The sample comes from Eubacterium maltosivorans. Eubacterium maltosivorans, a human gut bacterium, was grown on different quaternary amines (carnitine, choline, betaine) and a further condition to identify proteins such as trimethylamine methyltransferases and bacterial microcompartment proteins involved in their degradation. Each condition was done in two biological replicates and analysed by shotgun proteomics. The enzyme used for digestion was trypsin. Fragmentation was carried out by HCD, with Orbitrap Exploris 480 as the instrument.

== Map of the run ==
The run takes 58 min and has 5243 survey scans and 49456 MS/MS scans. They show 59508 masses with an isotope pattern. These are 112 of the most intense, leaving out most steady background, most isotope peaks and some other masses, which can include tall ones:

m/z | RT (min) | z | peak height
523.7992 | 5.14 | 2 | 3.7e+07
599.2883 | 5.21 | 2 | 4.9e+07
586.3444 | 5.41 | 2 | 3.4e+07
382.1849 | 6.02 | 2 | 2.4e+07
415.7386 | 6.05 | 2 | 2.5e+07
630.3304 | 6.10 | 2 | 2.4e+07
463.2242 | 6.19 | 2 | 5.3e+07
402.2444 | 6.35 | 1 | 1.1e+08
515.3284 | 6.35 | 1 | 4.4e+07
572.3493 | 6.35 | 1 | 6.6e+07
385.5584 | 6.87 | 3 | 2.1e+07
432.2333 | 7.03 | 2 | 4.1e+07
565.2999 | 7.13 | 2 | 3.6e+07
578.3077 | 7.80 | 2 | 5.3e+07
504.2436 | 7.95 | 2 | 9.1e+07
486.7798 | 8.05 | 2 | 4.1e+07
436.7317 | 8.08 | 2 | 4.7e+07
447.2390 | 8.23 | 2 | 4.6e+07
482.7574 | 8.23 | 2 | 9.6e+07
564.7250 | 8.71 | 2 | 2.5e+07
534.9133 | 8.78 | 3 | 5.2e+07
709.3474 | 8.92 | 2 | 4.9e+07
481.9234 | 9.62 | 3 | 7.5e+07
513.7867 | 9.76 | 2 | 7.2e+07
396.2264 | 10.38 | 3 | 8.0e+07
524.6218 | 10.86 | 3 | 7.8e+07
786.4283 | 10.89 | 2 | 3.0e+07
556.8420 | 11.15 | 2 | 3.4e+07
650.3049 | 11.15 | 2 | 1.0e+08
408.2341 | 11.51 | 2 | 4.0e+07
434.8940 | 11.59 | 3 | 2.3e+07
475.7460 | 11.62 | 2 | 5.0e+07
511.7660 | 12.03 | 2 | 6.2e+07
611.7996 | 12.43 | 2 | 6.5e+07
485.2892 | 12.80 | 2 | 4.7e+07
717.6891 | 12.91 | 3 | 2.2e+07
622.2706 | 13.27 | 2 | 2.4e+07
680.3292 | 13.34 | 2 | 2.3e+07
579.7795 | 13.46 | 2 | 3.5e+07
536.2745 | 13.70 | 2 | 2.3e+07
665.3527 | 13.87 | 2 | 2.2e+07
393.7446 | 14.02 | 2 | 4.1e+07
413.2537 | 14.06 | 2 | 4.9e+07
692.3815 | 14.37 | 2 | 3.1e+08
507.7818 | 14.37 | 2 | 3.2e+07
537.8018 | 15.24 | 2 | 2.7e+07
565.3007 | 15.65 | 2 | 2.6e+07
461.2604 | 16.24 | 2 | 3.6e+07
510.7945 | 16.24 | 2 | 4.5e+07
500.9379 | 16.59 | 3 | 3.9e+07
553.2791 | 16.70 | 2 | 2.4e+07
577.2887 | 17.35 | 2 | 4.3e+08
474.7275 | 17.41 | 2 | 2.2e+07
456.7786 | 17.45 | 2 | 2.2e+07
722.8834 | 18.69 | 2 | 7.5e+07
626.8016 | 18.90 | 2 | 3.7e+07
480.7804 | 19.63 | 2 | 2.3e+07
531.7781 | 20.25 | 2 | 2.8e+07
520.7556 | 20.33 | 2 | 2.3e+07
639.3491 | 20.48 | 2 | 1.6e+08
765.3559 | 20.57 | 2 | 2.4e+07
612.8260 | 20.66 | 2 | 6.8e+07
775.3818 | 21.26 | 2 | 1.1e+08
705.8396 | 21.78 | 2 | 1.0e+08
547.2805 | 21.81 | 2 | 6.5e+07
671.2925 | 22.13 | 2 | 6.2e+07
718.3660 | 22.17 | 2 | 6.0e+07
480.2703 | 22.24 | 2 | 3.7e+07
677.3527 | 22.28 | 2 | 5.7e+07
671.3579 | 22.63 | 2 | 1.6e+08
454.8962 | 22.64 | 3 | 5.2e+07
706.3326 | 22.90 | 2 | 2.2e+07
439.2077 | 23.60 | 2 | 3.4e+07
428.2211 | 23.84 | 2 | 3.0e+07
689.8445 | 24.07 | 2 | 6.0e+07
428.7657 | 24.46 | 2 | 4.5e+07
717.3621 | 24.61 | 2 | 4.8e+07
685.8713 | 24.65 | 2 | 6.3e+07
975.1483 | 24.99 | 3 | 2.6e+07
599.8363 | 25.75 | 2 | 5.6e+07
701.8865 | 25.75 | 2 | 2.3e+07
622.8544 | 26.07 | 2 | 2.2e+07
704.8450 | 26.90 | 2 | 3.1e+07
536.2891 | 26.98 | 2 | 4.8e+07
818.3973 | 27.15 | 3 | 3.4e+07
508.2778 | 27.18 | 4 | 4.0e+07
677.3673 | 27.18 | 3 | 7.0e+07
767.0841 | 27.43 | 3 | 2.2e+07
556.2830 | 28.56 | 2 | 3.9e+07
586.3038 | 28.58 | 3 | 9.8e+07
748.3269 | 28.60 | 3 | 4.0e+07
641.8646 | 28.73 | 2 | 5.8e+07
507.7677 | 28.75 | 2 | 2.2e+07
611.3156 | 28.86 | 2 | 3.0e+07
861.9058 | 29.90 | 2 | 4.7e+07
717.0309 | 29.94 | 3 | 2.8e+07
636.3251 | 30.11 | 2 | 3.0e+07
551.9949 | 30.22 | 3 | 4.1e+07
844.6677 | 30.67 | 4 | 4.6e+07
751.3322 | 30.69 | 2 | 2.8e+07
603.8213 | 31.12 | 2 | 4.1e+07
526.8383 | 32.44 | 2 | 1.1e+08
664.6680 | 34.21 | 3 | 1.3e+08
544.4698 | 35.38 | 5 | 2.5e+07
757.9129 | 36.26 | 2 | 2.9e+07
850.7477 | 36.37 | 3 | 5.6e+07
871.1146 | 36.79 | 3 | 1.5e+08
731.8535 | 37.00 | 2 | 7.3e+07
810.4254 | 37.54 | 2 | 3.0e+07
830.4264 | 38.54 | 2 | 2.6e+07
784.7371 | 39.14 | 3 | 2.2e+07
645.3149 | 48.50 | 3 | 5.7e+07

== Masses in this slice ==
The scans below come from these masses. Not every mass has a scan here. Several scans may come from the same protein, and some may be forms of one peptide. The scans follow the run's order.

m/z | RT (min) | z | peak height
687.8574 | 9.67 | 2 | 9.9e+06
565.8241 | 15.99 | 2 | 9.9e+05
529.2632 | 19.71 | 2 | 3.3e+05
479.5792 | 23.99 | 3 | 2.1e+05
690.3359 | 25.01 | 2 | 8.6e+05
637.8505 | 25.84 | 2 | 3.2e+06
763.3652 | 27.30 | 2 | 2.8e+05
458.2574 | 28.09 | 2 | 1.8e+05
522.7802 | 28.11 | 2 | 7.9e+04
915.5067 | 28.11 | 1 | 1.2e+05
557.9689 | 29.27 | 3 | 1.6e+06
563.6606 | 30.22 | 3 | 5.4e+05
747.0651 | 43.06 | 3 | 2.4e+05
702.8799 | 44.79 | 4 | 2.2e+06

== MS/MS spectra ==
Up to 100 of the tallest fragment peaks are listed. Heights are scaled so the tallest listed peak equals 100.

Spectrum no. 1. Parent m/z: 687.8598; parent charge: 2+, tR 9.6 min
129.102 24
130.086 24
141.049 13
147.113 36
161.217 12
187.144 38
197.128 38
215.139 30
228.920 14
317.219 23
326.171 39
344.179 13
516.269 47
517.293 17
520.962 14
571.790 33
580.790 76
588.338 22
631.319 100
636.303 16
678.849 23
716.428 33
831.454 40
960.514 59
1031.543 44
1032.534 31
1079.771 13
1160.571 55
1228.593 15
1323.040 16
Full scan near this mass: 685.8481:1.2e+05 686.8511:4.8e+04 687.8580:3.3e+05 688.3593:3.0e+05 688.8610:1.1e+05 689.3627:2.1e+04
Annotation: [(147.11, "y1 +K"), (317.22, "y3 +GI"), (517.29, "y5 +AE"), (588.34, "y6 +A"), (716.43, "y7 +K"), (831.45, "y8 +D"), (960.51, "y9 +E"), (1031.54, "y10 +A"), (516.27, "y10²⁺"), (1160.57, "y11 +E"), (580.79, "y11²⁺"), (631.32, "y12²⁺ +T"), (215.14, "b2 +LT"), (344.18, "b3 +E"), (1228.59, "b12"), (129.10, "y1-H2O"), (130.09, "y1-NH3"), (571.79, "y11-H2O²⁺"), (197.13, "b2-H2O"), (326.17, "b3-H2O"), (187.14, "a2"), (678.85, "prec-H2O²⁺")]
Putative peptide: LTEAEDKAAEGIK
Estimated confidence: near certain, 99%

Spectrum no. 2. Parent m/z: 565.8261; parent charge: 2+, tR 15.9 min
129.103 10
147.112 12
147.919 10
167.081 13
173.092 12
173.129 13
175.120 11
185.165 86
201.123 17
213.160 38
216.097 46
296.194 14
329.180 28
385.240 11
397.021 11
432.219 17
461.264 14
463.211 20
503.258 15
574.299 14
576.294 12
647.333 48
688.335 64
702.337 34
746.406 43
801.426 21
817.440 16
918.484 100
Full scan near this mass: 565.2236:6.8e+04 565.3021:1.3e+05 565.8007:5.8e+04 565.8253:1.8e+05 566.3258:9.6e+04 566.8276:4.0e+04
Annotation: [(147.11, "y1 +K"), (461.26, "y4 +NLS"), (576.29, "y5 +D"), (647.33, "y6 +A"), (746.41, "y7 +V"), (817.44, "y8 +A"), (918.48, "y9 +T"), (213.16, "b2 +LV"), (385.24, "b4 +TA"), (129.10, "y1-H2O"), (296.19, "b3-H2O"), (185.17, "a2"), (173.09, "int TA"), (173.13, "int VT-CO"), (201.12, "int VT")]
Putative peptide: LVTAVADNLSK
Estimated confidence: near certain, 99%
Further peaks fit a co-eluting peptide: TNLINAAAGER [z=2] - y1 175.12, b2 216.10, b3 329.18, y4 432.22, y5 503.26, y7 688.34

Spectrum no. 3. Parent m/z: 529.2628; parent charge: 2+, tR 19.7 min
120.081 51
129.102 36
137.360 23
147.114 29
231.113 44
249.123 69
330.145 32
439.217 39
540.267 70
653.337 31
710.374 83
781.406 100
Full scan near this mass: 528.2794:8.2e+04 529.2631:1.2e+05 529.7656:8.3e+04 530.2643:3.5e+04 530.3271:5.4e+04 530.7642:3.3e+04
Annotation: [(147.11, "y1 +K"), (439.22, "y3 +YE"), (540.27, "y4 +T"), (710.37, "y6 +GL"), (781.41, "y7 +A"), (129.10, "y1-H2O"), (330.15, "b3-H2O"), (249.12, "a2"), (120.08, "immonium F")]
Putative peptide: EFAGLTYEK
Estimated confidence: near certain, 99%

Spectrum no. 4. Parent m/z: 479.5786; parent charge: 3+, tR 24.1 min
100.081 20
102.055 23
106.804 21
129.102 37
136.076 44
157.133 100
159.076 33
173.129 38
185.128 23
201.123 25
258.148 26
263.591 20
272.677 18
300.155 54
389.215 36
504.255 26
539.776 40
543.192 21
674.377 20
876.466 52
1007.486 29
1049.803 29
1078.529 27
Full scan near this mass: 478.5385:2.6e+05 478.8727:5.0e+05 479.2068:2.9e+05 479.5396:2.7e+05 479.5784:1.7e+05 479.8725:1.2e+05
Annotation: [(674.38, "y5"), (876.47, "y7 +CV"), (1007.49, "y8 +M"), (504.26, "y8²⁺"), (1078.53, "y9 +A"), (539.78, "y9²⁺"), (159.08, "b2 +AS"), (129.10, "y1-H2O"), (102.06, "immonium E")]
Putative peptide: ASSLAMCVELERK
Estimated confidence: very likely, 90%

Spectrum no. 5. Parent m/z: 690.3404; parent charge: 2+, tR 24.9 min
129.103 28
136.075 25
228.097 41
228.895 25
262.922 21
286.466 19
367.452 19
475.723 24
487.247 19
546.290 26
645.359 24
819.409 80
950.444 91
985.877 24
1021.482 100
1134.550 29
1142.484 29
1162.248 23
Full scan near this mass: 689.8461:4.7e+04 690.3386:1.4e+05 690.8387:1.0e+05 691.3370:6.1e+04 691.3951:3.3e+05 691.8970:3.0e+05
Relative to scan 4, the neutral mass is about 57.05 Da lighter. Moved by the same mass, divided by the ion's charge: that scan's y7 to 819.41 (y6 here), y8 to 950.44 (y7 here), y8²⁺ to 475.72 (y7²⁺ here), y9 to 1021.48 (y8 here).
Annotation: [(546.29, "y4"), (645.36, "y5 +V"), (819.41, "y6 +C[+71.0371]"), (950.44, "y7 +M"), (475.72, "y7²⁺"), (1021.48, "y8 +A"), (1134.55, "y9 +L"), (228.10, "b3-H2O")]
Putative peptide: ASSLAMC[+71.0371]VELER
Estimated confidence: very likely, 90%

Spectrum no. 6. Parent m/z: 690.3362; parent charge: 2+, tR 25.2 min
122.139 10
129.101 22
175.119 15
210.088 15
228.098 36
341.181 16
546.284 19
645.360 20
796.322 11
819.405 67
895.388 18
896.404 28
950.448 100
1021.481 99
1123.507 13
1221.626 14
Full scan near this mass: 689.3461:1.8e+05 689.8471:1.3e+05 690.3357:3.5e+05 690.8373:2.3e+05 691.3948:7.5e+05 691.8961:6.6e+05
Same precursor as scan 5 and at about the same time. Recurring here: scan 5's y4, y5, y6, y7 and y8.
Annotation: [(175.12, "y1 +R"), (546.28, "y4 +ELE"), (645.36, "y5 +V"), (819.41, "y6 +C[+71.0371]"), (950.45, "y7 +M"), (1021.48, "y8 +A"), (228.10, "b3-H2O"), (341.18, "b4-H2O")]
Putative peptide: ASSLAMC[+71.0371]VELER
Estimated confidence: very likely, 90%

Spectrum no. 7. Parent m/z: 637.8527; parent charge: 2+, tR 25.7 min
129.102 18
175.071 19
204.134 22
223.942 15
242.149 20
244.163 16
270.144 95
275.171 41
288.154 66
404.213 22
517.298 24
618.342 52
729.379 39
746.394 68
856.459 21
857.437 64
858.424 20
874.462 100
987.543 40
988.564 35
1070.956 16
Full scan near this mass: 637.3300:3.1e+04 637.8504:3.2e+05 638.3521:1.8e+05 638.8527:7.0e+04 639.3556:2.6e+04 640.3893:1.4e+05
Annotation: [(204.13, "y2 +GK"), (275.17, "y3 +A"), (404.21, "y4 +E"), (517.30, "y5 +L"), (618.34, "y6 +T"), (746.39, "y7 +Q"), (874.46, "y8 +Q"), (987.54, "y9 +L"), (175.07, "b2 +SS"), (288.15, "b3 +L"), (129.10, "y1-H2O"), (729.38, "y7-NH3"), (856.46, "y8-H2O"), (857.44, "y8-NH3"), (270.14, "b3-H2O"), (242.15, "int LQ")]
Putative peptide: SSLLQQTLEAGK
Estimated confidence: near certain, 99%

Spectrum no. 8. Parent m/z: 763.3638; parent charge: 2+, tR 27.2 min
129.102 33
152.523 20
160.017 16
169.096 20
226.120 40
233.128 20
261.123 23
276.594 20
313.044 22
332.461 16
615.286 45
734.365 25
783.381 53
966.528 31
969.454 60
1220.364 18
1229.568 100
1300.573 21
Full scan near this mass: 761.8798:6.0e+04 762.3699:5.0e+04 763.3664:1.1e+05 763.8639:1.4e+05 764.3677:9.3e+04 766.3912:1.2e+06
Annotation: [(783.38, "y6"), (969.45, "y7 +W"), (1229.57, "y9 +PY"), (615.29, "y9²⁺"), (226.12, "b3 +GAP"), (169.10, "int AP"), (233.13, "int PY-CO"), (261.12, "int PY")]
Putative peptide: GAPAPYWGYYQPR
Estimated confidence: very likely, 90%

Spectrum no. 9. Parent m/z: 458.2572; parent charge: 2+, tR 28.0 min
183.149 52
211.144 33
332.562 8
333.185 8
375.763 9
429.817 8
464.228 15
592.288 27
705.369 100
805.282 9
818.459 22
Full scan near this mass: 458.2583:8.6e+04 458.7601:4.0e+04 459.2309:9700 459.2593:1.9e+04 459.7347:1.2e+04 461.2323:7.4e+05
Annotation: [(333.19, "y3 +TGR"), (464.23, "y4 +M"), (592.29, "y5 +Q"), (705.37, "y6 +L"), (818.46, "y7 +I"), (211.14, "b2 +PI"), (183.15, "a2")]
Putative peptide: PILQMTGR
Estimated confidence: near certain, 99%

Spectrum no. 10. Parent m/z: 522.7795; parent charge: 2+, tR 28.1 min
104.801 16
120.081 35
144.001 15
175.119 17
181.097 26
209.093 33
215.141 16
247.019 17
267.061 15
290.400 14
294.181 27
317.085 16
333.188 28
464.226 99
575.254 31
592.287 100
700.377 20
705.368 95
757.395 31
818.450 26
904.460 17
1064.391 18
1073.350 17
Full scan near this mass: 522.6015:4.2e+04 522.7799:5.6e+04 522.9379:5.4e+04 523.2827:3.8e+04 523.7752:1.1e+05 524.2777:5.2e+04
Against scan 9, the neutral mass is about 129.04 Da heavier. The two peak together, so the shorter may have broken off the longer in the ion source. The peaks in common include scan 9's y3, y4, y5, y6 and y7.
Annotation: [(175.12, "y1 +R"), (333.19, "y3 +TG"), (464.23, "y4 +M"), (592.29, "y5 +Q"), (705.37, "y6 +L"), (818.45, "y7 +I"), (575.25, "y5-NH3"), (209.09, "b2-H2O")]
Putative peptide: EPILQMTGR
Estimated confidence: near certain, 99%

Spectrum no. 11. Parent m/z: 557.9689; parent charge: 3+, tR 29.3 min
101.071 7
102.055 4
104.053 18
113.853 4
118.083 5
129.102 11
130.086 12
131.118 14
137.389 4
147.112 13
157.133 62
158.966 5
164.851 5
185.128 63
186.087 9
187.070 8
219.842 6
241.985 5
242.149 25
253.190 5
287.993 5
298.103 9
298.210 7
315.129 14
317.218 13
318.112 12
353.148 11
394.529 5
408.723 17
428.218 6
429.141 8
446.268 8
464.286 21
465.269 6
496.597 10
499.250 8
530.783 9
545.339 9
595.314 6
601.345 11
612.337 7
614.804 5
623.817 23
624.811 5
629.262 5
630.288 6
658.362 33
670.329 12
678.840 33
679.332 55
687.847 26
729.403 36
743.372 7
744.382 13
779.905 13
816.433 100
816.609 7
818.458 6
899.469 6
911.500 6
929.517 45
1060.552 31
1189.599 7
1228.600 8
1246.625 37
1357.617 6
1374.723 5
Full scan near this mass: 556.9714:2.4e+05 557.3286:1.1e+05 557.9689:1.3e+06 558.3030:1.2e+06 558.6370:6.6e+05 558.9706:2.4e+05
Annotation: [(147.11, "y1 +K"), (317.22, "y3 +GI"), (464.29, "y4 +F"), (601.35, "y5 +H"), (658.36, "y6 +G"), (729.40, "y7 +A"), (816.43, "y8 +S"), (408.72, "y8²⁺"), (929.52, "y9 +L"), (465.27, "y9²⁺"), (1060.55, "y10 +M"), (530.78, "y10²⁺"), (1189.60, "y11 +E"), (595.31, "y11²⁺"), (1246.63, "y12 +G"), (623.82, "y12²⁺"), (687.85, "y13²⁺ +Q"), (744.38, "y14²⁺ +I"), (496.60, "y14³⁺"), (779.91, "y15²⁺ +A"), (185.13, "b2 +IA"), (298.21, "b3 +I"), (612.34, "b6 +QGE"), (743.37, "b7 +M"), (129.10, "y1-H2O"), (130.09, "y1-NH3"), (911.50, "y9-H2O"), (1228.60, "y12-H2O"), (614.80, "y12-H2O²⁺"), (678.84, "y13-H2O²⁺"), (679.33, "y13-NH3²⁺"), (157.13, "a2"), (186.09, "int QG"), (187.07, "int GE"), (242.15, "int IQ"), (315.13, "int QGE"), (318.11, "int GEM"), (101.07, "immonium Q"), (102.06, "immonium E"), (104.05, "immonium M")]
Putative peptide: IAIQGEMLSAGHFGIK
Estimated confidence: near certain, 99%

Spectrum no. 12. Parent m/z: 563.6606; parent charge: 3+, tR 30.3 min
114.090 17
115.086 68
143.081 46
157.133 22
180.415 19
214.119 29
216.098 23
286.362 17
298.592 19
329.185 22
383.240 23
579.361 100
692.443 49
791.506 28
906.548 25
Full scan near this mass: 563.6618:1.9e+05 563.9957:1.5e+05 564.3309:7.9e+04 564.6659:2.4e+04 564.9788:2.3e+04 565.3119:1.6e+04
Annotation: [(383.24, "y3 +HVK"), (579.36, "y5 +PV"), (692.44, "y6 +L"), (791.51, "y7 +V"), (906.55, "y8 +D"), (143.08, "b2 +AA"), (214.12, "b3 +A"), (115.09, "a2"), (216.10, "int TN")]
Putative peptide: AAAITNIQDVLPVHVK
Estimated confidence: very likely, 90%

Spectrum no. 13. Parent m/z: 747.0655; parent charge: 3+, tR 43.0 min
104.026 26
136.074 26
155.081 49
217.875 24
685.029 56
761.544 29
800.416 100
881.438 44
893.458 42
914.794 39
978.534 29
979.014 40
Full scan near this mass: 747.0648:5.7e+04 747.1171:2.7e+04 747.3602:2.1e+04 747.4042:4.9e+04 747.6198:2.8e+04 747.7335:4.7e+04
Annotation: [(800.42, "y14²⁺"), (893.46, "y16²⁺ +SV"), (978.53, "y18²⁺ +GI"), (685.03, "y19³⁺ +P")]
Putative peptide: SVPGISVPDALIERLTEAEDK
Estimated confidence: toss-up, 60%

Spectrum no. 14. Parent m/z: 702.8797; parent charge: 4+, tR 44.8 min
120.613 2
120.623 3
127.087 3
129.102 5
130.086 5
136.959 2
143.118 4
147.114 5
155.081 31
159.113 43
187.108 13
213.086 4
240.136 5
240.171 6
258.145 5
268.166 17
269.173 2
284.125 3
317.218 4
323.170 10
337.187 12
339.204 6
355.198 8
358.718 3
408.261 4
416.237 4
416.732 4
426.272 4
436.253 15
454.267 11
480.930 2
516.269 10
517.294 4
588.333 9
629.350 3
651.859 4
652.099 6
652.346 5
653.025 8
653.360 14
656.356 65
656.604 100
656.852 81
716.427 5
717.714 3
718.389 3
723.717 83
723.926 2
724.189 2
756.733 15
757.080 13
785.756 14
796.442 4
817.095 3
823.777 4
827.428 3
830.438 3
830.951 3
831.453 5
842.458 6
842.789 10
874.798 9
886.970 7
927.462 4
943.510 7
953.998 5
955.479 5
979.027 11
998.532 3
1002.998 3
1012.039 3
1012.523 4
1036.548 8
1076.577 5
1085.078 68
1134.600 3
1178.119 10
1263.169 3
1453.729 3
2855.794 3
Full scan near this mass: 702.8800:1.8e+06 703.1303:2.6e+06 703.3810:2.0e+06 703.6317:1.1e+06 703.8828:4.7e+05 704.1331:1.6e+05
Against scan 1, the neutral mass is about 1433.78 Da heavier. The peaks in common include that scan's y1, y3, y5, y6, y7, y8 and y10²⁺.
Annotation: [(147.11, "y1 +K"), (317.22, "y3 +GI"), (159.11, "y3²⁺"), (517.29, "y5 +AE"), (588.33, "y6 +A"), (716.43, "y7 +K"), (358.72, "y7²⁺"), (831.45, "y8 +D"), (416.24, "y8²⁺"), (516.27, "y10²⁺ +AE"), (830.44, "y15²⁺"), (886.97, "y16²⁺ +I"), (943.51, "y17²⁺ +L"), (629.35, "y17³⁺"), (979.03, "y18²⁺ +A"), (653.03, "y18³⁺"), (1085.08, "y20²⁺ +PD"), (723.72, "y20³⁺"), (1134.60, "y21²⁺ +V"), (756.73, "y21³⁺"), (1178.12, "y22²⁺ +S"), (785.76, "y22³⁺"), (1263.17, "y24²⁺ +GI"), (842.46, "y24³⁺"), (874.80, "y25³⁺ +P"), (656.36, "y25⁴⁺"), (187.11, "b2 +SV"), (454.27, "b5 +PGI"), (1036.55, "b11"), (129.10, "y1-H2O"), (130.09, "y1-NH3"), (1076.58, "y20-NH3²⁺"), (323.17, "b4-H2O"), (436.25, "b5-H2O"), (426.27, "a5"), (127.09, "int PG-CO"), (155.08, "int PG"), (213.09, "int PD"), (240.14, "int GIS-H2O"), (258.15, "int GIS"), (268.17, "int PGI"), (284.13, "int PDA"), (355.20, "int PGIS"), (653.36, "y18³⁺+i"), (656.60, "y25⁴⁺+i"), (656.85, "y25⁴⁺+2i"), (842.79, "y24³⁺+i")]
Putative peptide: SVPGISVPDALIERLTEAEDKAAEGIK
Estimated confidence: near certain, 99%

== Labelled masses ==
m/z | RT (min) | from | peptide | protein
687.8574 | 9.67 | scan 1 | LTEAEDKAAEGIK | Methylenetetrahydrofolate reductase (A0A4P9C984)
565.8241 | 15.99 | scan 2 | LVTAVADNLSK | Ferredoxin (A0A4P9C7F1)
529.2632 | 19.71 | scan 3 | EFAGLTYEK | Ferredoxin (A0A4P9C7F1)
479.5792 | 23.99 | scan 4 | ASSLAMCVELERK | Methylenetetrahydrofolate reductase (A0A4P9C984)
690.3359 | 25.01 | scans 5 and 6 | ASSLAMC[+71.0371]VELER | Methylenetetrahydrofolate reductase (A0A4P9C984)
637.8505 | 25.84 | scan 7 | SSLLQQTLEAGK | Methylenetetrahydrofolate reductase (A0A4P9C984)
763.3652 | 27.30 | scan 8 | GAPAPYWGYYQPR | Ferredoxin (A0A4P9C7F1)
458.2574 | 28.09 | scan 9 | PILQMTGR | Methylenetetrahydrofolate reductase (A0A4P9C984)
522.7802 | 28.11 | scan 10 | EPILQMTGR | Methylenetetrahydrofolate reductase (A0A4P9C984)
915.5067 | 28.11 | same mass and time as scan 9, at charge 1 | PILQMTGR | Methylenetetrahydrofolate reductase (A0A4P9C984)
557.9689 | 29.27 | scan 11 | IAIQGEMLSAGHFGIK | Methylenetetrahydrofolate reductase (A0A4P9C984)
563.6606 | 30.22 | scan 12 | AAAITNIQDVLPVHVK | Ferredoxin (A0A4P9C7F1)
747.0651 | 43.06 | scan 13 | SVPGISVPDALIERLTEAEDK (uncertain) | Methylenetetrahydrofolate reductase (A0A4P9C984), if the peptide is right
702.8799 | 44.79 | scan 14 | SVPGISVPDALIERLTEAEDKAAEGIK | Methylenetetrahydrofolate reductase (A0A4P9C984)

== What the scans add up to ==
- Scans 1, 4, 5, 6, 7, 9, 10, 11 and 14: 8 peptides of Methylenetetrahydrofolate reductase (CPZ25_011925, A0A4P9C984). These scans cover residues 6-17, 61-73, 76-84, 89-104 and 232-258 of its 296 residues. Scan 13 may belong here too.
- Scans 2, 3, 8 and 12: 4 peptides of Ferredoxin (CPZ25_004095, A0A4P9C7F1). These scans cover residues 20-30 and 148-185 of its 275 residues.